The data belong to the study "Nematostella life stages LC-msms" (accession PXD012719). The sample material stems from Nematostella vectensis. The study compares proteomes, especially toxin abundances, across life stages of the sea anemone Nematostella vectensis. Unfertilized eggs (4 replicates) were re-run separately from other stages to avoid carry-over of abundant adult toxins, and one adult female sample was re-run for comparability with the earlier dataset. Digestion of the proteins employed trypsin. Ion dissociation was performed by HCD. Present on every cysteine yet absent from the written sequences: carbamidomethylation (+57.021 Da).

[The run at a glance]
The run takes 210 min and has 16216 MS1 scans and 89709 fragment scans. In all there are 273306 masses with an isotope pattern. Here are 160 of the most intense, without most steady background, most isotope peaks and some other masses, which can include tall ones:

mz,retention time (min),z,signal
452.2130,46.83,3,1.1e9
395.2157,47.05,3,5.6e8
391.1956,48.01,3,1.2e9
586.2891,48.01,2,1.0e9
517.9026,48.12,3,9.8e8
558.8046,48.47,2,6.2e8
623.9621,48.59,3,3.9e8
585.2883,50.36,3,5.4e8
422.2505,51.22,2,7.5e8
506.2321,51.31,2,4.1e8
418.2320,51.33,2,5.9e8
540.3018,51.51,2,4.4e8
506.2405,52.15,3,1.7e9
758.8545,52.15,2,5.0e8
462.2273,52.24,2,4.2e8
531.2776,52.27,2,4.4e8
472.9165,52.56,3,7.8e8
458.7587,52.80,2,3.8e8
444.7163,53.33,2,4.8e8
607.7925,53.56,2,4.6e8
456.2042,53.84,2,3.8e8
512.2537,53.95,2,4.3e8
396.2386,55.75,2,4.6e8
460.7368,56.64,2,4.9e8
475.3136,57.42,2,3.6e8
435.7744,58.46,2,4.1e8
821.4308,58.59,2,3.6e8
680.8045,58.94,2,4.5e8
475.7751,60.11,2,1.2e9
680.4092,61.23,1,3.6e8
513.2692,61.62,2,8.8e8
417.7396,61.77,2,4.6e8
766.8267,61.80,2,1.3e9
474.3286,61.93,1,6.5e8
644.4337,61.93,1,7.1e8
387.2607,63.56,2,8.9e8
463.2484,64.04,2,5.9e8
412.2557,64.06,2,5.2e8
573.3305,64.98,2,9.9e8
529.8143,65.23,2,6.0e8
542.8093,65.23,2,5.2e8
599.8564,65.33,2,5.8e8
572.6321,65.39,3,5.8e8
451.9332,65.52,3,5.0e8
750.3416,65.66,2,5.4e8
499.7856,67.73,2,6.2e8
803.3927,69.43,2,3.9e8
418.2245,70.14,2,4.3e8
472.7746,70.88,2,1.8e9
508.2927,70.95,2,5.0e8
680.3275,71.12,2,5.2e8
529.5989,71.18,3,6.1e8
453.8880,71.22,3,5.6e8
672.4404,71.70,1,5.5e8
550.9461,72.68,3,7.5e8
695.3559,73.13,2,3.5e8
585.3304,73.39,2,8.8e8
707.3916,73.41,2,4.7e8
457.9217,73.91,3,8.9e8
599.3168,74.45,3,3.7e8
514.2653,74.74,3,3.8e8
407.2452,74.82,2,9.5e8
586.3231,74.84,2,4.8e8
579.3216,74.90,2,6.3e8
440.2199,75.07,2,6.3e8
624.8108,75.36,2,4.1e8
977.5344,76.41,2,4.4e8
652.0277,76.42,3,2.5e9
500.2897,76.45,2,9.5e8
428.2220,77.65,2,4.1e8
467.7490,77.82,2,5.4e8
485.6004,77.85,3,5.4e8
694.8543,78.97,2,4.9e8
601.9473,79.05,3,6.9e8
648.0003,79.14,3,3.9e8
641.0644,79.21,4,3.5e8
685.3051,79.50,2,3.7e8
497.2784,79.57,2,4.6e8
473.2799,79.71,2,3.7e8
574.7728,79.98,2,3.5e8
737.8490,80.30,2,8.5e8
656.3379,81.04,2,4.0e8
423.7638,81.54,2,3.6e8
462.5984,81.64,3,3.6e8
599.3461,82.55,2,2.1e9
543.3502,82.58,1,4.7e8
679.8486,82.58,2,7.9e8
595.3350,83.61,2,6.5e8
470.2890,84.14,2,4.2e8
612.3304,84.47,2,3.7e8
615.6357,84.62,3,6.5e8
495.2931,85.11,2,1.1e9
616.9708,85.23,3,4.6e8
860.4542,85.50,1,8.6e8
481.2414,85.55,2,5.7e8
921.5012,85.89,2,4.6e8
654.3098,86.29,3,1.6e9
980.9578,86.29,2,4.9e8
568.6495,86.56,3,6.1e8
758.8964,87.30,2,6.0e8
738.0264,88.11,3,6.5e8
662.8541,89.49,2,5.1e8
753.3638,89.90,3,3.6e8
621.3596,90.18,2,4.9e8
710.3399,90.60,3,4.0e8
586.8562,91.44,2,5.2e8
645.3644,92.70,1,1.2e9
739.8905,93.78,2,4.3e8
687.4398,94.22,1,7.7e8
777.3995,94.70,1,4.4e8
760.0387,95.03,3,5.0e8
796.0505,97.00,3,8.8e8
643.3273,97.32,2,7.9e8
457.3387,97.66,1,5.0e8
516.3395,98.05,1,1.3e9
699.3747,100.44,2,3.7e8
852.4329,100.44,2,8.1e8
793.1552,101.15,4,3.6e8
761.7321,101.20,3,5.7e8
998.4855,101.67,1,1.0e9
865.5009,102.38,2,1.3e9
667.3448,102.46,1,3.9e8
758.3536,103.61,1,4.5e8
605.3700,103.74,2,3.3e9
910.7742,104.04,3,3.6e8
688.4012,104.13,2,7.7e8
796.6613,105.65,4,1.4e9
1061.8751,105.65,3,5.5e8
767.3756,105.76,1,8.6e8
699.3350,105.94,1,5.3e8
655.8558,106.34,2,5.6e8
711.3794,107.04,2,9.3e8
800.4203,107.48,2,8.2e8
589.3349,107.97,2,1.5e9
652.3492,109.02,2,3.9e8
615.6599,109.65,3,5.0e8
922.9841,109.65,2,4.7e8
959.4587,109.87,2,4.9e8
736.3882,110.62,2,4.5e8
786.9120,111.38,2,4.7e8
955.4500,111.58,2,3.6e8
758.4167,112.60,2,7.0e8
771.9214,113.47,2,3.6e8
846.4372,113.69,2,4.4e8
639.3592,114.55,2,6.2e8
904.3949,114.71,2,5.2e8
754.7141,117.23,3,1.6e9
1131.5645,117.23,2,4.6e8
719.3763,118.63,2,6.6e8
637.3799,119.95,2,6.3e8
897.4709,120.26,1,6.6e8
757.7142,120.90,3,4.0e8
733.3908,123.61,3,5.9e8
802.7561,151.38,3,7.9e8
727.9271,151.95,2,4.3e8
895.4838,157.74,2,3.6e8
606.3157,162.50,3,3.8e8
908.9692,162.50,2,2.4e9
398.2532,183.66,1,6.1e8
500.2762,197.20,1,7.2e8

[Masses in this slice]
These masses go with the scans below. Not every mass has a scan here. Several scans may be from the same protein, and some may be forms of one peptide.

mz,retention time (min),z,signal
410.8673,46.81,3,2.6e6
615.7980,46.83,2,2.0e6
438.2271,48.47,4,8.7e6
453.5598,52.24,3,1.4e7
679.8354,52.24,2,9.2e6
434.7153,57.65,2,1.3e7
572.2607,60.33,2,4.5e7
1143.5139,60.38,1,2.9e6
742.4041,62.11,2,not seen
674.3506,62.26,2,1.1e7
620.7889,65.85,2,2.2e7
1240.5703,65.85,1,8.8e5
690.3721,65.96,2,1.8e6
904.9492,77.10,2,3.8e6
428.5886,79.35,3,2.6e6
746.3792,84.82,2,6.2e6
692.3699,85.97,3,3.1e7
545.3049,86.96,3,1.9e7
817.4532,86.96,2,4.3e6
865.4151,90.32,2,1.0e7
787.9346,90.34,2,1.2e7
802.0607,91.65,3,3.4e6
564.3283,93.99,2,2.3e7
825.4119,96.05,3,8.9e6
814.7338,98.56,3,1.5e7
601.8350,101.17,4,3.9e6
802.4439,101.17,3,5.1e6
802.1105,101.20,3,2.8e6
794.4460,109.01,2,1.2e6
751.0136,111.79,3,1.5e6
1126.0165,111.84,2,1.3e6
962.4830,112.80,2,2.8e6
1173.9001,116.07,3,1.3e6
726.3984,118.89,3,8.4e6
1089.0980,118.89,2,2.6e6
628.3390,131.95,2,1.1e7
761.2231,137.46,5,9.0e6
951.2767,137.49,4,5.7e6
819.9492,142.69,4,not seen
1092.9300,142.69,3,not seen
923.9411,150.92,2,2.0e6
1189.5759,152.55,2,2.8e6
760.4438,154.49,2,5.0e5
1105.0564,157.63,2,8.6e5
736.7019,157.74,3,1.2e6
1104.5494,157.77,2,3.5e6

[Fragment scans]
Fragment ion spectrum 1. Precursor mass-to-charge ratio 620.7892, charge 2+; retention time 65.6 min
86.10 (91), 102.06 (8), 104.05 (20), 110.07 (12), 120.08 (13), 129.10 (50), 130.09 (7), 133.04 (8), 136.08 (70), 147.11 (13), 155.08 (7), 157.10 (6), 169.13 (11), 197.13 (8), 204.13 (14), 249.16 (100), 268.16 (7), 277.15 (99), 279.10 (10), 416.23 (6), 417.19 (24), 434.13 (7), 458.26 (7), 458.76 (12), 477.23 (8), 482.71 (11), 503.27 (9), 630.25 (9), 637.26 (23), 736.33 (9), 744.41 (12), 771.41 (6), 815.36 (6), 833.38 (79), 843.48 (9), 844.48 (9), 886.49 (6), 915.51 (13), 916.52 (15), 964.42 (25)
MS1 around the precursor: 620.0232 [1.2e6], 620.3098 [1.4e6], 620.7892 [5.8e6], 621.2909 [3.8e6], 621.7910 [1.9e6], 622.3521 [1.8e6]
Shortlist:
1. IYMPVCGTDGK	confident, 99%
Ion assignments: 86.10 is Imm-L/I, 104.05 is Imm-M, 129.10 is y1-H2O, 130.09 is y1-NH3, 133.04 is Imm-C(cam), 136.08 is Imm-Y, 147.11 is y1, 169.13 is int. PV-CO, 197.13 is int. PV, 204.13 is y2, 249.16 is a2, 277.15 is b2, 417.19 is y8²⁺, 434.13 is int. CGTD, 477.23 is y5, 482.71 is y9²⁺, 630.25 is int. PVCGTD, 637.26 is y6, 736.33 is y7, 833.38 is y8, 964.42 is y9

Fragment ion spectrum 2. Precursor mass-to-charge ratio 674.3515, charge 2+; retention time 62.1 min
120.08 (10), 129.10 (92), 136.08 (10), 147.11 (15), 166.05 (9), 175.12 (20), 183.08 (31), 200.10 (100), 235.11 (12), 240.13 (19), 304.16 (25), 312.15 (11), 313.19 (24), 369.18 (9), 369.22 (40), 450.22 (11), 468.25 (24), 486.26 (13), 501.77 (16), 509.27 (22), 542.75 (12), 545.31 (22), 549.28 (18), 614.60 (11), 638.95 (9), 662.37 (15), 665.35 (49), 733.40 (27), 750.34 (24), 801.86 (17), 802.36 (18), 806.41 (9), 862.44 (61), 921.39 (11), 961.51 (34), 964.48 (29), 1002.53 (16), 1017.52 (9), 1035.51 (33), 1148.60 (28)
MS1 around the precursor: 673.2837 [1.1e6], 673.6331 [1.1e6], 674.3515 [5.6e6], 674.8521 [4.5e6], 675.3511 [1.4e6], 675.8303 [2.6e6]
Shortlist:
1. AQLATICNESIK	probable, 90%
Ion assignments: 129.10 is y1-H2O, 147.11 is y1, 183.08 is b2-NH3, 200.10 is b2, 313.19 is b3, 468.25 is b5-NH3, 665.35 is p-H2O²⁺, 750.34 is y6, 964.48 is y8, 1035.51 is y9, 1148.60 is y10
Probable co-eluting peptide: EEKVEAIVMGSR (2+, m/z 674.35): 175.12 is y1, 486.26 is b4, 549.28 is y5, 662.37 is y6, 733.40 is y7, 862.44 is y8, 961.51 is y9

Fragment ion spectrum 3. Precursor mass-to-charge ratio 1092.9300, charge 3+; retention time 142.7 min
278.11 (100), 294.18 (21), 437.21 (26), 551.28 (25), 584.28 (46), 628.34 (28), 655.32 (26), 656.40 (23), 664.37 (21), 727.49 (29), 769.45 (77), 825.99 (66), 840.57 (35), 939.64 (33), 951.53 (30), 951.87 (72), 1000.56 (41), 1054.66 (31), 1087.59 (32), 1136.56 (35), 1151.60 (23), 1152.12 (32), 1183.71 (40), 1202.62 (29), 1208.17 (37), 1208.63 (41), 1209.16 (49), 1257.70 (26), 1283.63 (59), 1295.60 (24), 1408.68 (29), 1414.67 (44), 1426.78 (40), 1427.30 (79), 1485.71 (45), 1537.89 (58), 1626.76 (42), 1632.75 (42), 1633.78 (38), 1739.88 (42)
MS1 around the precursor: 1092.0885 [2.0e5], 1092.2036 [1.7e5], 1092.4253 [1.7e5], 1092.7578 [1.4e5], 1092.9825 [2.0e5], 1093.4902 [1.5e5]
Shortlist:
1. YNFPLQVIDHNLGDIPEKEDVLVVLGLAR	probable, 90%
Ion assignments: 278.11 is b2, 656.40 is y12²⁺, 727.49 is y7, 769.45 is y14²⁺, 825.99 is y15²⁺, 840.57 is y8, 939.64 is y9, 951.53 is y26³⁺, 951.87 is y26³⁺ iso1, 1000.56 is y27³⁺, 1054.66 is y10, 1183.71 is y11, 1208.17 is y22²⁺, 1257.70 is y23²⁺, 1426.78 is y26²⁺, 1427.30 is y26²⁺ iso1, 1537.89 is y14, 1739.88 is b15

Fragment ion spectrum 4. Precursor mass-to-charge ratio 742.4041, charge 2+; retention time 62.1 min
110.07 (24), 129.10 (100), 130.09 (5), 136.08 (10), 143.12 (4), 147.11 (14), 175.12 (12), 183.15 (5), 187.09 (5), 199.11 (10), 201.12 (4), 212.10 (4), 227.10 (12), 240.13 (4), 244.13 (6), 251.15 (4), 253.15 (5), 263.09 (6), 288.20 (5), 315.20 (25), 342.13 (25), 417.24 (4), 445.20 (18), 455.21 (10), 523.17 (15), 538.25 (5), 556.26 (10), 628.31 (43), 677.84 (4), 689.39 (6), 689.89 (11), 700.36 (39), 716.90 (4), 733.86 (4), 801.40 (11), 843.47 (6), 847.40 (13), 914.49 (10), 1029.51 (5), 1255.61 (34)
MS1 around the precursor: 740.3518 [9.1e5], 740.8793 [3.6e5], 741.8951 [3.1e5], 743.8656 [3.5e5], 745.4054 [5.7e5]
Shortlist:
1. KVPEDLTPADEIR isolated at M+1	probable, 90%
Ion assignments: 175.12 is y1, 288.20 is y2, 342.13 is int. PED, 417.24 is y3, 455.21 is int. PEDL, 556.26 is int. PEDLT, 628.31 is y11²⁺, 677.84 is y12²⁺, 700.36 is y6, 801.40 is y7, 914.49 is y8, 1029.51 is y9, 1255.61 is y11

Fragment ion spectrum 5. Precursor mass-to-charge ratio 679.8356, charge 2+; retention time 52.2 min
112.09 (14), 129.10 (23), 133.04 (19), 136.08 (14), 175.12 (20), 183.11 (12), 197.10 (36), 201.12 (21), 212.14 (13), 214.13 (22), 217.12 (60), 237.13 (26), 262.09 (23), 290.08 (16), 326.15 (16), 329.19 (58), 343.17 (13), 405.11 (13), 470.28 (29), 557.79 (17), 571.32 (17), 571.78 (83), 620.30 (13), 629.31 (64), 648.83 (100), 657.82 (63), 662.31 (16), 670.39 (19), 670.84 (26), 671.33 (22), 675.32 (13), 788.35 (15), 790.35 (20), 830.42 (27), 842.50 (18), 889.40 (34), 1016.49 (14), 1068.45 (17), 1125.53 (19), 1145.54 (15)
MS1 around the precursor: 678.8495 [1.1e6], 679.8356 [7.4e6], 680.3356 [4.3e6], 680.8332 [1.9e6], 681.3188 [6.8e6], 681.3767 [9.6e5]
Shortlist:
1. GREWCVTPRPT	confident, 99%
Ion assignments: 112.09 is Imm-R-NH3, 133.04 is Imm-C(cam), 183.11 is int. VT-H2O, 197.10 is b2-NH3, 201.12 is int. VT, 214.13 is b2, 217.12 is y2, 326.15 is b3-NH3, 343.17 is b3, 470.28 is y4, 571.32 is y5, 571.78 is b9²⁺, 620.30 is b10²⁺, 670.39 is y6, 670.84 is p-H2O²⁺, 671.33 is p-NH3²⁺, 788.35 is b6, 830.42 is y7, 889.40 is b7, 1016.49 is y8, 1125.53 is b9-NH3, 1145.54 is y9

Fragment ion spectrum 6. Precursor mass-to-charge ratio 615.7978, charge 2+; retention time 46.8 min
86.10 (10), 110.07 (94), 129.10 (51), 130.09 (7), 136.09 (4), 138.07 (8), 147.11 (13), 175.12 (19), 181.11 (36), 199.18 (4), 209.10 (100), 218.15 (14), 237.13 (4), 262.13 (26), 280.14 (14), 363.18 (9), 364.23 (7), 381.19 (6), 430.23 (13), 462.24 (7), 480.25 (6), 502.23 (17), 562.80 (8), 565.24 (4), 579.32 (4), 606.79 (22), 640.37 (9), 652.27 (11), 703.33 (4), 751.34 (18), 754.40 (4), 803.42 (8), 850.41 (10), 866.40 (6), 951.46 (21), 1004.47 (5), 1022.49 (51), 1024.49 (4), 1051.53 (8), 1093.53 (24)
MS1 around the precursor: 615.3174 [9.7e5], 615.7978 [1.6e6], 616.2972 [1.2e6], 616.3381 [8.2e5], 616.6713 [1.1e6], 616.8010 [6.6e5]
Shortlist:
1. HAATVVSSGMDR	confident, 99%
Ion assignments: 110.07 is Imm-H, 175.12 is y1, 181.11 is a2, 209.10 is b2, 262.13 is b3-H2O, 280.14 is b3, 363.18 is b4-H2O, 381.19 is b4, 462.24 is b5-H2O, 480.25 is b5, 565.24 is y5, 579.32 is b6, 606.79 is p-H2O²⁺, 652.27 is y6, 751.34 is y7, 850.41 is y8, 951.46 is y9, 1022.49 is y10, 1093.53 is y11

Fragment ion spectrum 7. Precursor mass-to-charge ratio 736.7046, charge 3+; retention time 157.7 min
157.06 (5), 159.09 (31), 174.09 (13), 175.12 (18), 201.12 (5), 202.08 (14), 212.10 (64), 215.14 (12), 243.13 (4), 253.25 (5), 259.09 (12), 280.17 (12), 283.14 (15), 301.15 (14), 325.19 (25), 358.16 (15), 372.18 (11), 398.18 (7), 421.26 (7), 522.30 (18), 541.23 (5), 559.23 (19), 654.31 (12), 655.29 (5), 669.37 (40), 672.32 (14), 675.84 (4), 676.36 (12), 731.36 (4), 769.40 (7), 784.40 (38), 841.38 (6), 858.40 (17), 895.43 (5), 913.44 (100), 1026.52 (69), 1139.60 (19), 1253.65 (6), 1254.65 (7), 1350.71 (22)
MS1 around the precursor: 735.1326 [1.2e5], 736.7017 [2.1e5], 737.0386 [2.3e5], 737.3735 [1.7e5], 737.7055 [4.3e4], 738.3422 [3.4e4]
Shortlist:
1. NSVEEIWPNIIEDFTFVR	confident, 99%
Ion assignments: 159.09 is Imm-W, 174.09 is a2, 175.12 is y1, 202.08 is b2, 212.10 is int. PN, 215.14 is int. EI-CO, 243.13 is int. EI, 259.09 is int. EE, 283.14 is b3-H2O, 301.15 is b3, 325.19 is int. PNI, 358.16 is int. VEE, 372.18 is int. EEI, 398.18 is int. WPN, 421.26 is y3, 522.30 is y4, 541.23 is b5-H2O, 559.23 is b5, 654.31 is b6-H2O, 655.29 is b6-NH3, 669.37 is y5, 672.32 is b6, 784.40 is y6, 841.38 is b7-NH3, 858.40 is b7, 895.43 is y7-H2O, 913.44 is y7, 1026.52 is y8, 1139.60 is y9, 1253.65 is y10, 1254.65 is y10 iso1, 1350.71 is y11

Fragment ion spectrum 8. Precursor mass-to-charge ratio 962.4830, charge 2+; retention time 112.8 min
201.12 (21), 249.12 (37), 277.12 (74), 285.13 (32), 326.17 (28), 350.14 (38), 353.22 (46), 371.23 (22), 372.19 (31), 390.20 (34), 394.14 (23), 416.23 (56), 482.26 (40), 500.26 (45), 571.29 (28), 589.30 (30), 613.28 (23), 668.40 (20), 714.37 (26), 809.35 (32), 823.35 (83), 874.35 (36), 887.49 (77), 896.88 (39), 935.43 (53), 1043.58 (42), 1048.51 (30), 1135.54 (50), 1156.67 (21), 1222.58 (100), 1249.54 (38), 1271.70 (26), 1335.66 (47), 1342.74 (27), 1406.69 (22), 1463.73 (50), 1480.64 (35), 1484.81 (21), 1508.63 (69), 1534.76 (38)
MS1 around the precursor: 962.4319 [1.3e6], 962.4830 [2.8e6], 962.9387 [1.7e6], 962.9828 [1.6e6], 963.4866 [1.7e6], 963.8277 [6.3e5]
Shortlist:
1. EFLAGALSSLSENSELEK	confident, 99%
Ion assignments: 201.12 is int. LS, 249.12 is a2, 277.12 is b2, 371.23 is y3-H2O, 372.19 is b3-H2O, 390.20 is b3, 571.29 is b6-H2O, 589.30 is b6, 935.43 is y8, 1048.51 is y9, 1135.54 is y10, 1222.58 is y11, 1335.66 is y12, 1406.69 is b14, 1463.73 is y14, 1534.76 is y15

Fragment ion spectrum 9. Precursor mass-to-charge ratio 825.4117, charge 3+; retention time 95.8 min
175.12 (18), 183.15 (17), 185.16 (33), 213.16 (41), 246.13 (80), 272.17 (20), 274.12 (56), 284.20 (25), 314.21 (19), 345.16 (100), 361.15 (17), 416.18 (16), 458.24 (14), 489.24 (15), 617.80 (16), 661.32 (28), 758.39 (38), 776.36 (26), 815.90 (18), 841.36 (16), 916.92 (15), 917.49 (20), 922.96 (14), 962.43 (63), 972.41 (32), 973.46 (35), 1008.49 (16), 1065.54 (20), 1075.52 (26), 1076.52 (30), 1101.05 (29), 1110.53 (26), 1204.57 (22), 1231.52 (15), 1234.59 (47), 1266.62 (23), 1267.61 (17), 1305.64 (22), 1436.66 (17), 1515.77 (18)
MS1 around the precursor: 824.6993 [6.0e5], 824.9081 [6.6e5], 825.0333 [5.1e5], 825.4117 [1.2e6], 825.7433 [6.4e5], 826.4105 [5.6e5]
Shortlist:
1. CLALATVDDPIAPSKMDLEASEK	probable, 90%
Ion assignments: 246.13 is a2, 274.12 is b2, 345.16 is b3, 458.24 is b4, 617.80 is y11²⁺, 758.39 is y14²⁺, 815.90 is y15²⁺, 922.96 is y17²⁺, 1065.54 is y20²⁺, 1101.05 is y21²⁺, 1234.59 is y11, 1305.64 is y12, 1515.77 is y14
Probable co-eluting peptide: LVTMQIWDTAGQER (2+, m/z 824.41): 175.12 is y1, 213.16 is b2, 314.21 is b3, 489.24 is y4, 661.32 is y6, 776.36 is y7, 962.43 is y8, 1075.52 is y9

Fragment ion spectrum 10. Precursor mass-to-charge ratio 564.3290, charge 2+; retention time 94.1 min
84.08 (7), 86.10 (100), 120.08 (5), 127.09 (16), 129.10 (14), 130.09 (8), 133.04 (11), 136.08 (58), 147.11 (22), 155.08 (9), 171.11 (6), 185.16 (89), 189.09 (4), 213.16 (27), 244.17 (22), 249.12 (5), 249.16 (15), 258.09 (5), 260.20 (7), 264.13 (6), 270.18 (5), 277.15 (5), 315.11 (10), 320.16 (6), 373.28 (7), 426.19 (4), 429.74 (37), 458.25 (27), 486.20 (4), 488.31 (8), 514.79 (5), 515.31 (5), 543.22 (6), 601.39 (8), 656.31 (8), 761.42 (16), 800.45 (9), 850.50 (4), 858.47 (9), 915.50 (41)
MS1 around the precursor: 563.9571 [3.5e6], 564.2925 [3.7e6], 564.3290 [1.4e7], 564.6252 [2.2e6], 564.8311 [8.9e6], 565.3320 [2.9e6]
Shortlist:
1. VLGPCIDILK	confident, 99%
Ion assignments: 84.08 is Imm-K-NH3, 86.10 is Imm-L/I, 127.09 is int. GP-CO, 129.10 is y1-H2O, 130.09 is y1-NH3, 133.04 is Imm-C(cam), 147.11 is y1, 155.08 is int. GP, 171.11 is int. LG, 185.16 is a2, 213.16 is b2, 258.09 is int. PC, 260.20 is y2, 270.18 is b3, 315.11 is int. GPC, 373.28 is y3, 429.74 is y7²⁺, 458.25 is y8²⁺, 486.20 is int. PCID, 488.31 is y4, 514.79 is y9²⁺, 601.39 is y5, 761.42 is y6, 858.47 is y7, 915.50 is y8

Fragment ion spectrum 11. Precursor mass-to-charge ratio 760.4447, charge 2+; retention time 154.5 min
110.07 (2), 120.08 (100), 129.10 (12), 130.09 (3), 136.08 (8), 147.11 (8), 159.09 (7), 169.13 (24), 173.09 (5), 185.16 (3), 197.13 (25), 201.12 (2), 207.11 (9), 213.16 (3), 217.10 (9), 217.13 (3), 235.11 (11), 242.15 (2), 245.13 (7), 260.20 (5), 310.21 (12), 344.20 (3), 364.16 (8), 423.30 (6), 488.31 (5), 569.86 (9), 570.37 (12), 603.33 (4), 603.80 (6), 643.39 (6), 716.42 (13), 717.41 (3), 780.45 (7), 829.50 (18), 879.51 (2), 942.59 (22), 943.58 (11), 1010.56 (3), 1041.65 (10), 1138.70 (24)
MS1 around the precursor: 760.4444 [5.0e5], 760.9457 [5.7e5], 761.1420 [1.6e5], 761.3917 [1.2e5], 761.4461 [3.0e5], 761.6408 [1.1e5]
Shortlist:
1. FSFPVILLDEVLK	confident, 99%
Ion assignments: 120.08 is Imm-F, 129.10 is y1-H2O, 130.09 is y1-NH3, 147.11 is y1, 169.13 is int. PV-CO, 185.16 is int. VI-CO, 197.13 is int. PV, 207.11 is a2, 213.16 is int. VI, 217.10 is b2-H2O, 217.13 is int. FP-CO, 235.11 is b2, 245.13 is int. FP, 260.20 is y2, 310.21 is int. PVI, 344.20 is int. FPV, 364.16 is b3-H2O, 423.30 is int. PVIL, 488.31 is y4, 569.86 is y10²⁺, 603.33 is y5, 643.39 is y11²⁺, 716.42 is y6, 829.50 is y7, 942.59 is y8, 1041.65 is y9, 1138.70 is y10

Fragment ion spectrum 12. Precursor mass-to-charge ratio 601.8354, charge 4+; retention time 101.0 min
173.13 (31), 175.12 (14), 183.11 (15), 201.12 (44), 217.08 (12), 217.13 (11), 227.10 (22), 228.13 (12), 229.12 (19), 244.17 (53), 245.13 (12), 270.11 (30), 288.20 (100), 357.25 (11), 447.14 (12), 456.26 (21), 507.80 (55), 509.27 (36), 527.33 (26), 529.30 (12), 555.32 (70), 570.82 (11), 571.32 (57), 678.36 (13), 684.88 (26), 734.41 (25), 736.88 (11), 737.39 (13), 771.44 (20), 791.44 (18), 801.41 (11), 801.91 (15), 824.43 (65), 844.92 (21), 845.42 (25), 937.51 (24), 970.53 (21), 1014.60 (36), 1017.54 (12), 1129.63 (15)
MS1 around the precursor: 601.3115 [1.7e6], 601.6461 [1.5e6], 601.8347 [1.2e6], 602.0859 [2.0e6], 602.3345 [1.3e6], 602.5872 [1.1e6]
Shortlist:
1. ARDLVPGDIVEVAVGDKVPADIR	probable, 90%
Ion assignments: 175.12 is y1, 201.12 is int. DL-CO, 228.13 is int. AVG, 229.12 is int. DL, 270.11 is int. PGD, 288.20 is y2, 456.26 is b4, 527.33 is a5, 555.32 is b5, 570.82 is y11²⁺, 571.32 is y5, 684.88 is y13²⁺, 734.41 is y14²⁺, 824.43 is b8, 937.51 is b9, 970.53 is y9

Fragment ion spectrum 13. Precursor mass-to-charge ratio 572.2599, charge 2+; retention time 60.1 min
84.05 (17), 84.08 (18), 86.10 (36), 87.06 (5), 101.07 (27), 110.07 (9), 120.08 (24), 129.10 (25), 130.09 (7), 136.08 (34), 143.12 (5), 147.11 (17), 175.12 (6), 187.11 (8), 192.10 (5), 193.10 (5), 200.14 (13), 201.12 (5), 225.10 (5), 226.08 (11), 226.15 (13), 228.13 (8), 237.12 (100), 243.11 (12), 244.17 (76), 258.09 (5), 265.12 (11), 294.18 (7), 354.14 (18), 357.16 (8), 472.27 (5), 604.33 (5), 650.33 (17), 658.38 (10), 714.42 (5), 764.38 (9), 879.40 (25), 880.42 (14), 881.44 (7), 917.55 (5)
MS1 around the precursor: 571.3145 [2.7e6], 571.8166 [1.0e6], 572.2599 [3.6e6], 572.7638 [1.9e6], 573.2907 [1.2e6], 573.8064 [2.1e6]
Shortlist:
1. TYDNPCVFK	confident, 99%
Ion assignments: 84.08 is Imm-K-NH3, 87.06 is Imm-N, 120.08 is Imm-F, 129.10 is y1-H2O, 130.09 is y1-NH3, 136.08 is Imm-Y, 147.11 is y1, 237.12 is a2, 265.12 is b2, 294.18 is y2, 357.16 is int. PCV, 650.33 is y5, 764.38 is y6, 879.40 is y7

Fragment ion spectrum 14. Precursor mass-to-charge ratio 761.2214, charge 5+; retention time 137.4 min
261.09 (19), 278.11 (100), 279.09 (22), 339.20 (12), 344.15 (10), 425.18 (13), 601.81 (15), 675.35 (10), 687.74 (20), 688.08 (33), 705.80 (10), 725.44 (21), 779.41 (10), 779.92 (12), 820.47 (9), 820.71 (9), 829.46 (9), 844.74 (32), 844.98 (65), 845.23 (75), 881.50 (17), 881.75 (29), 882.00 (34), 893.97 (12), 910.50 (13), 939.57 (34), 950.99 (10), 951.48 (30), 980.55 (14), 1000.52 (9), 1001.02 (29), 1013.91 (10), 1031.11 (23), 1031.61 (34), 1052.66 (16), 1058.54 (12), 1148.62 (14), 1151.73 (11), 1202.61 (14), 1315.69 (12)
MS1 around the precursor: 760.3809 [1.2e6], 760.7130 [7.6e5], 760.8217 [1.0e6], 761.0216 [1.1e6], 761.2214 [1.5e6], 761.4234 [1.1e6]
Shortlist:
1. YNFPLQVIDHNLGDIPEKEDVLVVLGLARPLQGK isolated at M+2	possible, 55%
2. YNFPLQVIDHN(deam)LGDIPEKEDVLVVLGLARPLQGK isolated at M+1	unlikely, 5%
3. something unlisted	possible, 40%
Ion assignments for the first candidate: 261.09 is b2-NH3, 278.11 is b2, 339.20 is int. PLQ, 344.15 is int. EDV, 425.18 is b3, 687.74 is y19³⁺, 688.08 is y19³⁺ iso1, 725.44 is y20³⁺, 820.47 is y23³⁺, 939.57 is y9, 1031.11 is y19²⁺, 1031.61 is y19²⁺ iso1, 1052.66 is y10, 1151.73 is y11

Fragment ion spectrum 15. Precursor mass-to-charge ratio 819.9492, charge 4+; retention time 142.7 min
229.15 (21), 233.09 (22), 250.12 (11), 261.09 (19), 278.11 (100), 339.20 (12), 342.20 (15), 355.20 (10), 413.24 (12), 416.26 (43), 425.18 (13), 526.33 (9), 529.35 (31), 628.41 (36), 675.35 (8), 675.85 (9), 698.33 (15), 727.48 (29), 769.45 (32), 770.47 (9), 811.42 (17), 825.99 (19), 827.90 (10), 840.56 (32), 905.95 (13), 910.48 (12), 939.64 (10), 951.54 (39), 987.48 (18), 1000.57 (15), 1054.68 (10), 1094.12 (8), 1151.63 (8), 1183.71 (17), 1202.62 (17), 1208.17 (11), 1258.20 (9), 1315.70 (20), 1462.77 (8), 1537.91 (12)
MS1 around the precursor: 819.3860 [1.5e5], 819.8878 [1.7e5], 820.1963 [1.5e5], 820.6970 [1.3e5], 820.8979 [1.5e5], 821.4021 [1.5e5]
Same neutral mass as scan 3, at another charge and at about the same time. Shared peaks include that scan's y9, y11, y14, y14²⁺, y15²⁺, y22²⁺, y26³⁺ and y27³⁺.
Shortlist:
1. YNFPLQVIDHNLGDIPEKEDVLVVLGLAR	confident, 99%
Ion assignments: 250.12 is a2, 261.09 is b2-NH3, 278.11 is b2, 339.20 is int. PLQ, 355.20 is int. PEK, 416.26 is y4, 425.18 is b3, 529.35 is y5, 628.41 is y6, 727.48 is y7, 769.45 is y14²⁺, 825.99 is y15²⁺, 840.56 is y8, 939.64 is y9, 951.54 is y26³⁺, 1000.57 is y27³⁺, 1094.12 is y20²⁺, 1151.63 is y21²⁺, 1183.71 is y11, 1208.17 is y22²⁺, 1537.91 is y14

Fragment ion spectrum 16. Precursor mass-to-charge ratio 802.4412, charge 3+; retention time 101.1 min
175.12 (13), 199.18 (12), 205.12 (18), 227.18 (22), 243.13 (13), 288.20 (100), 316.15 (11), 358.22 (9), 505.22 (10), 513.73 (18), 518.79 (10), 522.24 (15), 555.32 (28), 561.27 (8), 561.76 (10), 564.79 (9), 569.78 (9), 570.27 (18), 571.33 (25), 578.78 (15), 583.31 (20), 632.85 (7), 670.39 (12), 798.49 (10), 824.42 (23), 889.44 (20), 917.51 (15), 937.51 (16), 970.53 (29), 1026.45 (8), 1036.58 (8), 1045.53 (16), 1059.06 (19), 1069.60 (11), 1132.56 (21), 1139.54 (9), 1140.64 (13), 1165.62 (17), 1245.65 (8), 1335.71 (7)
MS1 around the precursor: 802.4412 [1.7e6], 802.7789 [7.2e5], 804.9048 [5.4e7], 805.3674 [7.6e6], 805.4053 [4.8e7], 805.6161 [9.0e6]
Shortlist:
1. ARDLVPGDIVEVAVGDKVPADIR isolated at M+1	confident, 99%
Ion assignments: 175.12 is y1, 288.20 is y2, 518.79 is b10²⁺, 555.32 is b5, 571.33 is y5, 583.31 is b11²⁺, 632.85 is b12²⁺, 670.39 is y6, 798.49 is y7, 824.42 is b8, 917.51 is b18²⁺, 937.51 is b9, 970.53 is y9, 1036.58 is b10, 1059.06 is b21²⁺, 1069.60 is y10, 1140.64 is y11, 1165.62 is b11, 1335.71 is b13

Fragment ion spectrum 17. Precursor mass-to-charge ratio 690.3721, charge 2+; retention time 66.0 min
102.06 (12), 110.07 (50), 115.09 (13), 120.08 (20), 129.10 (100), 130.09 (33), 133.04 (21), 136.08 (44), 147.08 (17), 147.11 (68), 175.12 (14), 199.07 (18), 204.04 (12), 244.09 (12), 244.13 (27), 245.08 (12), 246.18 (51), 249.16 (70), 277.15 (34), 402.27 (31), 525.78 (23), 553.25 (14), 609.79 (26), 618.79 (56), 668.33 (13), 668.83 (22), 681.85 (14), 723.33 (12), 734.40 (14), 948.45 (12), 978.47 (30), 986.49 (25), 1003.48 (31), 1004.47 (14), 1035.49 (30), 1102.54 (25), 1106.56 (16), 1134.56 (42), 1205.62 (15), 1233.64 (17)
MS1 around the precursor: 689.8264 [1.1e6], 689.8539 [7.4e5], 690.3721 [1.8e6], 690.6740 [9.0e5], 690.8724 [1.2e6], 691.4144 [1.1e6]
Shortlist:
1. RYAMLVEDGVVK	probable, 90%
Ion assignments: 102.06 is Imm-E, 129.10 is y1-H2O, 130.09 is y1-NH3, 136.08 is Imm-Y, 147.11 is y1, 246.18 is y2, 402.27 is y4, 734.40 is b6, 978.47 is b8, 1035.49 is b9, 1106.56 is a10, 1134.56 is b10, 1205.62 is y11-H2O, 1233.64 is b11

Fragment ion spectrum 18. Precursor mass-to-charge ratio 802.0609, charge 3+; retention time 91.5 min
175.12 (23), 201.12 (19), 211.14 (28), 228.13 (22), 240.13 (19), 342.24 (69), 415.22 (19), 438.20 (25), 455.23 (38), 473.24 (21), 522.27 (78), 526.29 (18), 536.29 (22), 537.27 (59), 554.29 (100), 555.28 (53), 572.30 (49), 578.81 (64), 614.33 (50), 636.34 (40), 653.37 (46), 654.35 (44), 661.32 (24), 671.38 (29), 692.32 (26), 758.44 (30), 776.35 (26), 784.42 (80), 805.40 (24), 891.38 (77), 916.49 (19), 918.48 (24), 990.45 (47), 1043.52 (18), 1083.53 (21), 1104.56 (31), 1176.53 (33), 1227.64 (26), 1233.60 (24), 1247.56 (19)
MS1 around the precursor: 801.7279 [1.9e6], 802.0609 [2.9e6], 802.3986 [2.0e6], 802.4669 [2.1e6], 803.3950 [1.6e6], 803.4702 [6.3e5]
Shortlist:
1. ALNHLVHEELAWVDDQAGTER isolated at M+1	probable, 90%
Ion assignments: 175.12 is y1, 522.27 is b9²⁺, 578.81 is b10²⁺, 614.33 is b11²⁺, 661.32 is y6, 776.35 is y7, 805.40 is b14-H2O²⁺, 891.38 is y8, 990.45 is y9, 1043.52 is b9, 1176.53 is y10, 1227.64 is b11, 1247.56 is y11

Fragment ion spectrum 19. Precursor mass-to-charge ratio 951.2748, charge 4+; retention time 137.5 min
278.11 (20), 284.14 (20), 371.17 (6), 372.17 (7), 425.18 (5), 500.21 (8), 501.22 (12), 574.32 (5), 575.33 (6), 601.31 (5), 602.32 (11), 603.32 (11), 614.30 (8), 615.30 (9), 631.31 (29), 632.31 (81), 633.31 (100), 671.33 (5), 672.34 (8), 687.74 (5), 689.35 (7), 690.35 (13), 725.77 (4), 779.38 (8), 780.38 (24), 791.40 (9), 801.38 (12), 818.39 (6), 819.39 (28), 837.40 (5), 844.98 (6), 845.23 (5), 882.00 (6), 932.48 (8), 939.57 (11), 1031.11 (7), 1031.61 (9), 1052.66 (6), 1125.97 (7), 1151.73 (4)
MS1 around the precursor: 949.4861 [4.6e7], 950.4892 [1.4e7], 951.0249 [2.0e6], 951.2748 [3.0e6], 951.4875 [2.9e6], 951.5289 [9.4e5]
Shortlist:
1. YNFPLQVIDHNLGDIPEKEDVLVVLGLARPLQGK isolated at M+2	possible, 55%
2. something unlisted	possible, 45%
Ion assignments: 278.11 is b2, 425.18 is b3, 671.33 is b11²⁺, 687.74 is y19³⁺, 939.57 is y9, 1031.11 is y19²⁺, 1031.61 is y19²⁺ iso1, 1052.66 is y10, 1125.97 is y31³⁺, 1151.73 is y11

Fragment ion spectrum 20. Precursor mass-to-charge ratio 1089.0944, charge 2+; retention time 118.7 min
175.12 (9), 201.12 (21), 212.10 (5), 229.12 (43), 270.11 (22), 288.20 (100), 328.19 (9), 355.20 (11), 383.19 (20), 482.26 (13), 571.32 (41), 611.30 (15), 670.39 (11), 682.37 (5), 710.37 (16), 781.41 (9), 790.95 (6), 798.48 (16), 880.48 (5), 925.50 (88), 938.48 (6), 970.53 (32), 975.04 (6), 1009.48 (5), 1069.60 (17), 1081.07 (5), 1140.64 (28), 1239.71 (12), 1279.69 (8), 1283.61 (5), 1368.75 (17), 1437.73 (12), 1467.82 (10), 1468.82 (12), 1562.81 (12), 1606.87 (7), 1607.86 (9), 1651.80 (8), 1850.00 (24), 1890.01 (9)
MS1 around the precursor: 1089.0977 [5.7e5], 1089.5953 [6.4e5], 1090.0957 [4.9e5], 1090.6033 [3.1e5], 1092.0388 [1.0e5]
Relative to scan 12, this peptide measures about 227.14 Da lighter. Shared peaks include that scan's y1, y2, y5 and y9. Moved by the same mass: scan 12's b4 to 229.12 (b2 here), b5 to 328.19 (b3 here), b9 to 710.37 (b7 here).
Shortlist:
1. DLVPGDIVEVAVGDKVPADIR	confident, 99%
Ion assignments: 175.12 is y1, 201.12 is a2, 229.12 is b2, 270.11 is int. PGD, 288.20 is y2, 328.19 is b3, 383.19 is int. PGDI, 482.26 is b5, 571.32 is y5, 611.30 is int. PGDIVE, 670.39 is y6, 710.37 is b7, 790.95 is y15²⁺, 798.48 is y7, 925.50 is y18²⁺, 938.48 is b9, 970.53 is y9, 975.04 is y19²⁺, 1069.60 is y10, 1140.64 is y11, 1239.71 is y12, 1368.75 is y13, 1467.82 is y14, 1468.82 is y14 iso1, 1606.87 is b16, 1607.86 is b16 iso1, 1850.00 is y18

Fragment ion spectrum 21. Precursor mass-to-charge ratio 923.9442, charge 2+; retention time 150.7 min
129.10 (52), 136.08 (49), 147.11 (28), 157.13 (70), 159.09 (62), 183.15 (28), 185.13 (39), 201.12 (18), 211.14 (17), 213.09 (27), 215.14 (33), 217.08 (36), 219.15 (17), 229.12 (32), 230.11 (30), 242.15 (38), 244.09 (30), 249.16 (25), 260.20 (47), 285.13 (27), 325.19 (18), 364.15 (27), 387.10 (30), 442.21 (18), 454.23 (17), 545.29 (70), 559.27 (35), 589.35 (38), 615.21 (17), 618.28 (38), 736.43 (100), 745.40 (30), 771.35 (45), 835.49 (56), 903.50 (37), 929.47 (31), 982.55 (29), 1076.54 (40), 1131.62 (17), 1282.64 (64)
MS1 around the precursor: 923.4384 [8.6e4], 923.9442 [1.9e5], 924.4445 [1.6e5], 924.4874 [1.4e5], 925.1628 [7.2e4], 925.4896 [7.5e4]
Shortlist:
1. HFWFPTLFPDPLNES	probable, 90%
Ion assignments: 159.09 is Imm-W, 217.08 is y2-H2O, 285.13 is b2, 325.19 is int. PLN, 454.23 is int. PLNE, 559.27 is y5, 618.28 is b4, 771.35 is y7, 929.47 is b7, 1076.54 is b8

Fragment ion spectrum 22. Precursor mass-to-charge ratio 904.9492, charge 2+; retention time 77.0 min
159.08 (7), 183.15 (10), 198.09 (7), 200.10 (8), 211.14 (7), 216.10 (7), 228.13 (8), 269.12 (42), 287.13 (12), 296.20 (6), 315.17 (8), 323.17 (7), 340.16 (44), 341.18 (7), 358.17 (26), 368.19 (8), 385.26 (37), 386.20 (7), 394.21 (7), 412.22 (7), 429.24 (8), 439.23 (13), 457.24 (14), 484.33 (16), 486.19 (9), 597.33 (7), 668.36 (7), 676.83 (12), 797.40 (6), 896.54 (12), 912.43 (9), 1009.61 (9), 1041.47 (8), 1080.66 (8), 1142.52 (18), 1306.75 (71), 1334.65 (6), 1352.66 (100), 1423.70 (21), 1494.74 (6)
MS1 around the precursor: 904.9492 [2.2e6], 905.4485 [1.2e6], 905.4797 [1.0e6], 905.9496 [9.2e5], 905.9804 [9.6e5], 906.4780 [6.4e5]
Shortlist:
1. GAVSAAPITEDEATSYVK	confident, 99%
Ion assignments: 159.08 is int. SA, 183.15 is int. PI-CO, 211.14 is int. PI, 228.13 is b3, 315.17 is b4, 368.19 is b5-H2O, 386.20 is b5, 429.24 is a6, 439.23 is b6-H2O, 457.24 is b6, 597.33 is y5, 668.36 is y6, 676.83 is y12²⁺, 797.40 is y7, 912.43 is y8, 1041.47 is y9, 1142.52 is y10, 1334.65 is y12-H2O, 1352.66 is y12, 1423.70 is y13, 1494.74 is y14

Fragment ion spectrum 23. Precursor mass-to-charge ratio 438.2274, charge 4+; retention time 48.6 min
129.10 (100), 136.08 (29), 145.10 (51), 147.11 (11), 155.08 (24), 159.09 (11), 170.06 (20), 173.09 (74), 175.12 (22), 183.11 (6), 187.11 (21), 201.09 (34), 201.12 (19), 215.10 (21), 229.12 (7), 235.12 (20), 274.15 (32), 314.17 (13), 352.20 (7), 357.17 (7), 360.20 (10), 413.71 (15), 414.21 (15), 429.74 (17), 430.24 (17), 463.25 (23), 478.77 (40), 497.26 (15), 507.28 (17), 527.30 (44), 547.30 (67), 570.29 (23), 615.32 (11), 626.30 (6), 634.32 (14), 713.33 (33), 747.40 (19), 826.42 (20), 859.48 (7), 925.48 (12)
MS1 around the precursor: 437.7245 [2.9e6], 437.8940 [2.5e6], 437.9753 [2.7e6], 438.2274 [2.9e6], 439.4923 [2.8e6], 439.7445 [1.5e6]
Shortlist:
1. AEVEEHPPPSKPFQR isolated at M+2	probable, 90%
Ion assignments: 173.09 is a2, 175.12 is y1, 201.09 is b2, 274.15 is y4²⁺, 430.24 is y7²⁺, 478.77 is y8²⁺, 527.30 is y9²⁺, 547.30 is y4, 859.48 is y7

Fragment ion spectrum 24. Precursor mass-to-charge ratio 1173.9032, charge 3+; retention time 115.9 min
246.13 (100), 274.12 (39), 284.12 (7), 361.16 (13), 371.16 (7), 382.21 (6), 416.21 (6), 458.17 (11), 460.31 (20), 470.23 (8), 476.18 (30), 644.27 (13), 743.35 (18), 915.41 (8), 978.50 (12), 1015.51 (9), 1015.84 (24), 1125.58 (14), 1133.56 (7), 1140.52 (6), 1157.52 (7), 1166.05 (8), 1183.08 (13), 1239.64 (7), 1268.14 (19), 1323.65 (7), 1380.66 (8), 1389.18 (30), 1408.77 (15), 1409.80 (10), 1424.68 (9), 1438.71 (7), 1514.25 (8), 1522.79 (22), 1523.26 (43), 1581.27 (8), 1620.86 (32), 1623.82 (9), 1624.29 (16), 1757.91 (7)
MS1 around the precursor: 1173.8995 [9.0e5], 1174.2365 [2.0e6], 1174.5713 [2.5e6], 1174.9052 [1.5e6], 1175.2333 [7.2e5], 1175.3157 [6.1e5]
Shortlist:
1. CISDPAVNQGLTCAQFHPDGLIFGTGTSDSIIK	probable, 90%
Ion assignments: 246.13 is a2, 274.12 is b2, 284.12 is int. DPA, 361.16 is b3, 371.16 is int. SDPA, 382.21 is y7²⁺, 458.17 is b4-H2O, 460.31 is y4, 476.18 is b4, 644.27 is b6, 743.35 is b7, 978.50 is y10, 1125.58 is y11, 1183.08 is y22²⁺, 1239.64 is y23²⁺, 1268.14 is y24²⁺, 1323.65 is y25-NH3²⁺, 1380.66 is y26-NH3²⁺, 1389.18 is y26²⁺, 1408.77 is y14, 1438.71 is y27²⁺, 1514.25 is y29-NH3²⁺, 1522.79 is y29²⁺, 1620.86 is y16, 1757.91 is y17

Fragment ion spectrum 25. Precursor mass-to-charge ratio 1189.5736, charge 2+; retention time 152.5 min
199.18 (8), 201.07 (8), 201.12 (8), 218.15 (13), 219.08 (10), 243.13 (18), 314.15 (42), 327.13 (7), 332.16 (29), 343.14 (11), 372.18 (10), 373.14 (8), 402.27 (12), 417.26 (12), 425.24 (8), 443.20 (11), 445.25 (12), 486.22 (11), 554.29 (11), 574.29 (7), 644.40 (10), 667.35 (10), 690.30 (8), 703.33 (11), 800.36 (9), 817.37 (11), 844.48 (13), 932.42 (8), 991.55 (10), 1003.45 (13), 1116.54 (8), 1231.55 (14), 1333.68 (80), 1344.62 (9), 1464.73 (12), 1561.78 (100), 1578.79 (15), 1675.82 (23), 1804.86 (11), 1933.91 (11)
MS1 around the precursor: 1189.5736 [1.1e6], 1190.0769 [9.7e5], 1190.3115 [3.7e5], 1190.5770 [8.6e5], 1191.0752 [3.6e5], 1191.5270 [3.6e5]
Shortlist:
1. MSIIEENPMPNMFAELEAIAK	confident, 99%
Ion assignments: 201.07 is b2-H2O, 201.12 is y2-NH3, 218.15 is y2, 219.08 is b2, 243.13 is int. IE, 314.15 is b3-H2O, 332.16 is b3, 343.14 is int. NPM, 372.18 is int. IEE, 373.14 is int. EEN, 402.27 is y4, 417.26 is a4, 445.25 is b4, 486.22 is int. IEEN, 574.29 is b5, 644.40 is y6, 667.35 is y12²⁺, 690.30 is int. PNMFAE, 703.33 is b6, 800.36 is b7-NH3, 817.37 is b7, 844.48 is y8, 991.55 is y9, 1333.68 is y12, 1464.73 is y13, 1561.78 is y14, 1675.82 is y15, 1804.86 is y16, 1933.91 is y17

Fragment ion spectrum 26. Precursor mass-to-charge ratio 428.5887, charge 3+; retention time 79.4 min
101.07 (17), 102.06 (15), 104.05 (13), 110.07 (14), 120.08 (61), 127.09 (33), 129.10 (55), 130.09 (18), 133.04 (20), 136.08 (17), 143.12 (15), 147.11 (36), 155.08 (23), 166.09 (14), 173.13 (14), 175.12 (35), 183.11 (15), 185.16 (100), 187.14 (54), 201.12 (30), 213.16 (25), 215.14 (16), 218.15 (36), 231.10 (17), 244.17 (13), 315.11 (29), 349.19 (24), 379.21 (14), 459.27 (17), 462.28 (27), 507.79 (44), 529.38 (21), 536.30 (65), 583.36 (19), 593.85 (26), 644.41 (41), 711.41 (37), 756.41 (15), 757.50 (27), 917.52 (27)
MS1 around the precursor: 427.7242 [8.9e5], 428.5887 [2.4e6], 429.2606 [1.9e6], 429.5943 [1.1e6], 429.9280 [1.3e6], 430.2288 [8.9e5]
Against scan 10, this peptide measures about 156.10 Da heavier. Shared peaks include scan 10's b2. Moved by the same mass, divided by the ion's charge: that scan's y3 to 529.38 (y4 here), y4 to 644.41 (y5 here), y5 to 757.50 (y6 here), y6 to 917.52 (y7 here), y7²⁺ to 507.79 (y8²⁺ here).
Shortlist:
1. VLGPCIDILKR	confident, 99%
Ion assignments: 133.04 is Imm-C(cam), 175.12 is y1, 185.16 is a2, 213.16 is b2, 315.11 is int. GPC, 459.27 is y7²⁺, 507.79 is y8²⁺, 529.38 is y4, 536.30 is y9²⁺, 644.41 is y5, 757.50 is y6, 917.52 is y7

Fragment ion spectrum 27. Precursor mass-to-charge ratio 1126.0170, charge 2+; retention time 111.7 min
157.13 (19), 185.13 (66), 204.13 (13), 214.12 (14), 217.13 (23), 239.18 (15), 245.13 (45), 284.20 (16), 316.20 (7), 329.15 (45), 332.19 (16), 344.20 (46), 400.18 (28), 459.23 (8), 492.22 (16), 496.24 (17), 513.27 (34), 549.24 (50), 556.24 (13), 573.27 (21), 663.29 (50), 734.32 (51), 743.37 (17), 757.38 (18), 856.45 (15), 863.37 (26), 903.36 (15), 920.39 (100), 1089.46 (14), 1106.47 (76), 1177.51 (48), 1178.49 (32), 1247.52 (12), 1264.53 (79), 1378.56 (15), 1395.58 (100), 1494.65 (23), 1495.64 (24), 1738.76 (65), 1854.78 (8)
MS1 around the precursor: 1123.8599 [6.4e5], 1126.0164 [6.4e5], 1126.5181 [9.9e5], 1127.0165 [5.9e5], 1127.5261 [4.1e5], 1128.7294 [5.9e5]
Shortlist:
1. IAVNDPFVMSAWGEANGCQGK	confident, 99%
Ion assignments: 157.13 is a2, 185.13 is b2, 204.13 is y2, 214.12 is int. VN, 217.13 is int. PF-CO, 245.13 is int. PF, 284.20 is b3, 329.15 is int. VND, 332.19 is y3, 344.20 is int. PFV, 400.18 is int. AVND, 459.23 is int. DPFV, 492.22 is y4, 496.24 is b5-NH3, 513.27 is b5, 549.24 is y5, 663.29 is y6, 734.32 is y7, 757.38 is b7, 856.45 is b8, 863.37 is y8, 903.36 is y9-NH3, 920.39 is y9, 1106.47 is y10, 1177.51 is y11, 1247.52 is y12-NH3, 1264.53 is y12, 1395.58 is y13, 1494.65 is y14, 1495.64 is y14 iso1, 1738.76 is y16

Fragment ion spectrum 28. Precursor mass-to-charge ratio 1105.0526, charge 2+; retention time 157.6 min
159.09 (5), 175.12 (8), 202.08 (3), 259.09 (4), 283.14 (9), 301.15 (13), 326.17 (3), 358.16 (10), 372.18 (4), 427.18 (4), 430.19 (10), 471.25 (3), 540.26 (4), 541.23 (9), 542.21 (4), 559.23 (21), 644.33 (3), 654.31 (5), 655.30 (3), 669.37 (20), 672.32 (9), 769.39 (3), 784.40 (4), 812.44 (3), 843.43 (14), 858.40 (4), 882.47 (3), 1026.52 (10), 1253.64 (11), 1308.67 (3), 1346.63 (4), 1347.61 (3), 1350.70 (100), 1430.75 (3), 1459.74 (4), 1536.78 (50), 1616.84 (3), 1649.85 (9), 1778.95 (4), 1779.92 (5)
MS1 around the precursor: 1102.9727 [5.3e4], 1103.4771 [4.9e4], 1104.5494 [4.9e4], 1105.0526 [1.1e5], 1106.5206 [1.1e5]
Shortlist:
1. NSVEEIWPNIIEDFTFVR isolated at M+1	confident, 99%
Ion assignments: 159.09 is Imm-W, 175.12 is y1, 202.08 is b2, 259.09 is int. EE, 283.14 is b3-H2O, 301.15 is b3, 358.16 is int. VEE, 372.18 is int. EEI, 430.19 is b4, 471.25 is int. VEEI, 541.23 is b5-H2O, 542.21 is b5-NH3, 559.23 is b5, 654.31 is b6-H2O, 655.30 is b6-NH3, 669.37 is y5, 672.32 is b6, 784.40 is y6, 858.40 is b7, 1026.52 is y8, 1253.64 is y10, 1350.70 is y11, 1536.78 is y12, 1649.85 is y13

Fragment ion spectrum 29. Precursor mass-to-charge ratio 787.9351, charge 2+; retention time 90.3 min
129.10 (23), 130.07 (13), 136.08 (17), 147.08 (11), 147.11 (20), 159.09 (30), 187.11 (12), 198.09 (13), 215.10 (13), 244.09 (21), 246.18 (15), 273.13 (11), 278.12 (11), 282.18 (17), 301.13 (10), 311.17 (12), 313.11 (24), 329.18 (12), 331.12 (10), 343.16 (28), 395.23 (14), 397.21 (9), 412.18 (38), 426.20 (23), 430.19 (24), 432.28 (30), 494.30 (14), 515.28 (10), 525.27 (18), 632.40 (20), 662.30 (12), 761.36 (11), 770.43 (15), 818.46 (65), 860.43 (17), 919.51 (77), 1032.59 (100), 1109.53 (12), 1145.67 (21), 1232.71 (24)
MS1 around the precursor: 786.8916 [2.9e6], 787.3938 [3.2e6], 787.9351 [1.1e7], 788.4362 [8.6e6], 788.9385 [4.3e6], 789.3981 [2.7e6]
Shortlist:
1. VDQSILTGESISVVK	confident, 99%
Ion assignments: 129.10 is y1-H2O, 147.11 is y1, 187.11 is a2, 215.10 is b2, 244.09 is int. DQ, 246.18 is y2, 311.17 is int. QSI-H2O, 313.11 is int. DQS-H2O, 329.18 is int. QSI, 331.12 is int. DQS, 343.16 is b3, 412.18 is b4-H2O, 430.19 is b4, 432.28 is y4, 525.27 is b5-H2O, 632.40 is y6, 818.46 is y8, 919.51 is y9, 1032.59 is y10, 1145.67 is y11, 1232.71 is y12

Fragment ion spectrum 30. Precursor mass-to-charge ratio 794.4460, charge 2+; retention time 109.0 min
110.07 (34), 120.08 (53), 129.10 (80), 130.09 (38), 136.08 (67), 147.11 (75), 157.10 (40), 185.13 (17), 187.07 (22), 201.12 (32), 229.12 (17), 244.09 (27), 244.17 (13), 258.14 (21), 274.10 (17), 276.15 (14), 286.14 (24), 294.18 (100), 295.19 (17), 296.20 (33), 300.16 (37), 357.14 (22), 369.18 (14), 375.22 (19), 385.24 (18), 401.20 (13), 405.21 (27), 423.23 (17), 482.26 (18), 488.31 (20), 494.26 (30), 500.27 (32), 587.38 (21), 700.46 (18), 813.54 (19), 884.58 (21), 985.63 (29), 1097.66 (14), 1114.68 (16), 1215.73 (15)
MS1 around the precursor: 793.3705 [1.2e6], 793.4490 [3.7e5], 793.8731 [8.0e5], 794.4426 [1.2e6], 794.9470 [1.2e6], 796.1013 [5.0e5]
Shortlist:
1. VGESTETALIVLVEK	confident, 99%
Ion assignments: 129.10 is a2, 130.09 is y1-NH3, 147.11 is y1, 157.10 is b2, 185.13 is int. AL, 187.07 is int. GE, 201.12 is int. VE-CO, 229.12 is int. VE, 258.14 is a3, 274.10 is int. GES, 286.14 is b3, 375.22 is y3, 488.31 is y4, 587.38 is y5, 700.46 is y6, 813.54 is y7, 884.58 is y8, 985.63 is y9, 1114.68 is y10, 1215.73 is y11

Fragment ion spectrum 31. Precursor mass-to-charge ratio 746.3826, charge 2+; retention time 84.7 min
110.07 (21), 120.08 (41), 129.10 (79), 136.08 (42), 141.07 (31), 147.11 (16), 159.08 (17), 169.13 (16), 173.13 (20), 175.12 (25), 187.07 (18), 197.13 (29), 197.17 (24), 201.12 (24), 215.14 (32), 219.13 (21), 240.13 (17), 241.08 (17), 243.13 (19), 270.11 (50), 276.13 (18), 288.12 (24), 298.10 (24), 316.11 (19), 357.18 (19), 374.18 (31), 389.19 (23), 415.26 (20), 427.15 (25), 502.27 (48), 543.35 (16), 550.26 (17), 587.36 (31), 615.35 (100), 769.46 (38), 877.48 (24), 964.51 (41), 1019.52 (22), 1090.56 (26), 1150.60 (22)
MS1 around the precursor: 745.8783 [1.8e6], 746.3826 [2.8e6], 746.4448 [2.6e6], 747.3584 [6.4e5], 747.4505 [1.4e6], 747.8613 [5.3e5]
Shortlist:
1. GTEIADIQLSQMGK isolated at M+1	probable, 90%
Ion assignments: 129.10 is y1-H2O, 141.07 is b2-H2O, 147.11 is y1, 159.08 is b2, 270.11 is b3-H2O, 288.12 is b3, 550.26 is y5, 1019.52 is y9, 1090.56 is y10

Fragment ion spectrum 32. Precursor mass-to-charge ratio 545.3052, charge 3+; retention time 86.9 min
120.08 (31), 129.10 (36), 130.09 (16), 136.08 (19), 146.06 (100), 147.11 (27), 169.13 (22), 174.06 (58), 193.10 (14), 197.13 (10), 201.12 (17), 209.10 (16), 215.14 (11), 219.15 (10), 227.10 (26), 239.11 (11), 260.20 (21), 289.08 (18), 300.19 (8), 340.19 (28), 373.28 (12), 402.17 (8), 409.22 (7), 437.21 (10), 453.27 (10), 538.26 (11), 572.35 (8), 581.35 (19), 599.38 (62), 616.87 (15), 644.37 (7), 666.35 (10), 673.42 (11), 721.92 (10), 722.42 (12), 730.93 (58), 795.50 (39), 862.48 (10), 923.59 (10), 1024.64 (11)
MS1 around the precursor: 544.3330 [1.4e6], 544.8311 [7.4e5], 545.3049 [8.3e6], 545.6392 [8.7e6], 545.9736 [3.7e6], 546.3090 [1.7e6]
Shortlist:
1. (ac)-MDLAHTKPVPEILK	confident, 99%
Ion assignments: 129.10 is y1-H2O, 130.09 is y1-NH3, 146.06 is a1, 147.11 is y1, 169.13 is int. PV-CO, 174.06 is b1, 197.13 is int. PV, 209.10 is int. AH, 227.10 is int. PE, 239.11 is int. HT, 260.20 is y2, 289.08 is b2, 300.19 is y5²⁺, 340.19 is int. PEI, 373.28 is y3, 402.17 is b3, 437.21 is int. DLAH, 453.27 is int. PEIL, 572.35 is y10-H2O²⁺, 581.35 is y10²⁺, 599.38 is y5, 616.87 is y11²⁺, 673.42 is y12²⁺, 721.92 is y13-H2O²⁺, 722.42 is y13-H2O²⁺ iso1, 730.93 is y13²⁺, 795.50 is y7, 923.59 is y8, 1024.64 is y9

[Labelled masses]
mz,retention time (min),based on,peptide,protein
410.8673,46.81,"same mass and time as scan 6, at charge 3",HAATVVSSGMDR,Pre-mRNA-processing factor 19 (A7RLW2)
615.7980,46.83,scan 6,HAATVVSSGMDR,Pre-mRNA-processing factor 19 (A7RLW2)
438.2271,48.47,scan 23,AEVEEHPPPSKPFQR isolated at M+2,Cyclic nucleotide-binding domain-containing protein (A7RJW7)
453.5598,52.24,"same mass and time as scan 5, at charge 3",GREWCVTPRPT,Kazal-like domain-containing protein (A7S1Y8)
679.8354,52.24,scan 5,GREWCVTPRPT,Kazal-like domain-containing protein (A7S1Y8)
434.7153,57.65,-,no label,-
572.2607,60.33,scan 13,TYDNPCVFK,Kazal-like domain-containing protein (A7S1Y8)
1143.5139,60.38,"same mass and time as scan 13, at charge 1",TYDNPCVFK,Kazal-like domain-containing protein (A7S1Y8)
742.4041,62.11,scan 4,KVPEDLTPADEIR isolated at M+1,Pre-mRNA-processing factor 19 (A7RLW2)
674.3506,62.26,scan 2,AQLATICNESIK,Calcium-transporting ATPase (A7RM93)
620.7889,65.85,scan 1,IYMPVCGTDGK,Kazal-like domain-containing protein (A7S1Y8)
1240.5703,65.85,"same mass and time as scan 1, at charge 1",IYMPVCGTDGK,Kazal-like domain-containing protein (A7S1Y8)
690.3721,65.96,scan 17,RYAMLVEDGVVK,Peroxiredoxin-5 (A7SG98)
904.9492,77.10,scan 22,GAVSAAPITEDEATSYVK,Cyclic nucleotide-binding domain-containing protein (A7RJW7)
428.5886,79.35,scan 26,VLGPCIDILKR,Cyclic nucleotide-binding domain-containing protein (A7RJW7)
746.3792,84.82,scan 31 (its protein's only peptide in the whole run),GTEIADIQLSQMGK isolated at M+1,Vacuolar-sorting protein SNF8 (A7RHS4) (rests on one peptide)
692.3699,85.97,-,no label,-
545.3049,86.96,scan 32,(ac)-MDLAHTKPVPEILK,Calcium-transporting ATPase (A7RM93)
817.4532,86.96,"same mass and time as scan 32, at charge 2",(ac)-MDLAHTKPVPEILK,Calcium-transporting ATPase (A7RM93)
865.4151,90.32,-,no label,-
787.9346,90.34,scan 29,VDQSILTGESISVVK,Calcium-transporting ATPase (A7RM93)
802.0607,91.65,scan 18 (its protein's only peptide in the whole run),ALNHLVHEELAWVDDQAGTER isolated at M+1,Vacuolar-sorting protein SNF8 (A7RHS4) (rests on one peptide)
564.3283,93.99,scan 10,VLGPCIDILK,Cyclic nucleotide-binding domain-containing protein (A7RJW7)
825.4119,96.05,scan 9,CLALATVDDPIAPSKMDLEASEK,Calcium-transporting ATPase (A7RM93)
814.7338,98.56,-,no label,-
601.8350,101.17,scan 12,ARDLVPGDIVEVAVGDKVPADIR,Calcium-transporting ATPase (A7RM93)
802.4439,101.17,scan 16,ARDLVPGDIVEVAVGDKVPADIR isolated at M+1,Calcium-transporting ATPase (A7RM93)
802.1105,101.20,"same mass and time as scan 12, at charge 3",ARDLVPGDIVEVAVGDKVPADIR,Calcium-transporting ATPase (A7RM93)
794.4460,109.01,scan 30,VGESTETALIVLVEK,Calcium-transporting ATPase (A7RM93)
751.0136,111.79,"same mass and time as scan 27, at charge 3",IAVNDPFVMSAWGEANGCQGK,Peroxiredoxin-5 (A7SG98)
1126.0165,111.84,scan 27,IAVNDPFVMSAWGEANGCQGK,Peroxiredoxin-5 (A7SG98)
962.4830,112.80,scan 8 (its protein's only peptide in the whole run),EFLAGALSSLSENSELEK,Hsp70-binding protein 1 (A7SHD1) (rests on one peptide)
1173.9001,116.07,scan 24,CISDPAVNQGLTCAQFHPDGLIFGTGTSDSIIK,Pre-mRNA-processing factor 19 (A7RLW2)
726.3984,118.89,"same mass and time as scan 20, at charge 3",DLVPGDIVEVAVGDKVPADIR,Calcium-transporting ATPase (A7RM93)
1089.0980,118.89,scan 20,DLVPGDIVEVAVGDKVPADIR,Calcium-transporting ATPase (A7RM93)
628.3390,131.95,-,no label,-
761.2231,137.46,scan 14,YNFPLQVIDHNLGDIPEKEDVLVVLGLARPLQGK isolated at M+2 (uncertain),"Dual OB-containing domain-containing protein (A7SKQ0), if the peptide is right"
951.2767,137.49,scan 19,YNFPLQVIDHNLGDIPEKEDVLVVLGLARPLQGK isolated at M+2 (uncertain),"Dual OB-containing domain-containing protein (A7SKQ0), if the peptide is right"
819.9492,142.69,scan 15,YNFPLQVIDHNLGDIPEKEDVLVVLGLAR,Dual OB-containing domain-containing protein (A7SKQ0)
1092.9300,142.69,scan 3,YNFPLQVIDHNLGDIPEKEDVLVVLGLAR,Dual OB-containing domain-containing protein (A7SKQ0)
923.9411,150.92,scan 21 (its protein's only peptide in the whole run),HFWFPTLFPDPLNES,Vacuolar-sorting protein SNF8 (A7RHS4) (rests on one peptide)
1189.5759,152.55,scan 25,MSIIEENPMPNMFAELEAIAK,Dual OB-containing domain-containing protein (A7SKQ0)
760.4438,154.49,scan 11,FSFPVILLDEVLK,Calcium-transporting ATPase (A7RM93)
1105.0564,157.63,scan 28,NSVEEIWPNIIEDFTFVR isolated at M+1,Dual OB-containing domain-containing protein (A7SKQ0)
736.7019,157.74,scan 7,NSVEEIWPNIIEDFTFVR,Dual OB-containing domain-containing protein (A7SKQ0)
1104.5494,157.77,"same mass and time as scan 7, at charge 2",NSVEEIWPNIIEDFTFVR,Dual OB-containing domain-containing protein (A7SKQ0)

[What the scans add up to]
- Scans 1, 5 and 13: 3 peptides of Kazal-like domain-containing protein (NEMVEDRAFT_v1g205537, A7S1Y8). These scans cover residues 86-96, 198-206 and 402-412 of its 541 residues.
- Scans 2, 9, 11, 12, 16, 20, 29, 30 and 32: 8 peptides of Calcium-transporting ATPase (NEMVEDRAFT_v1g160437, A7RM93). These scans cover residues 1-14, 142-164, 175-189, 437-451, 465-476, 564-586 and 974-986 of its 1005 residues.
- Scans 3, 7, 15, 25 and 28: 3 peptides of Dual OB-containing domain-containing protein (NEMVEDRAFT_v1g245911, A7SKQ0). These scans cover residues 92-130 and 173-201 of its 217 residues. Scans 14 and 19 may belong here too.
- Scans 4, 6 and 24: 3 peptides of Pre-mRNA-processing factor 19 (NEMVEDRAFT_v1g199033, A7RLW2). These scans cover residues 196-208, 347-379 and 490-501 of its 508 residues.
- Scans 10, 22, 23 and 26: 4 peptides of Cyclic nucleotide-binding domain-containing protein (NEMVEDRAFT_v1g83866, A7RJW7). These scans cover residues 73-87, 91-108 and 352-362 of its 375 residues.
- Scans 17 and 27: 2 peptides of Peroxiredoxin-5 (NEMVEDRAFT_v1g211830, A7SG98). These scans cover residues 73-93 and 125-136 of its 159 residues.
- Scans 18, 21 and 31: 3 peptides of Vacuolar-sorting protein SNF8 (NEMVEDRAFT_v1g178046, A7RHS4). These scans cover residues 25-38 and 211-246 of its 246 residues.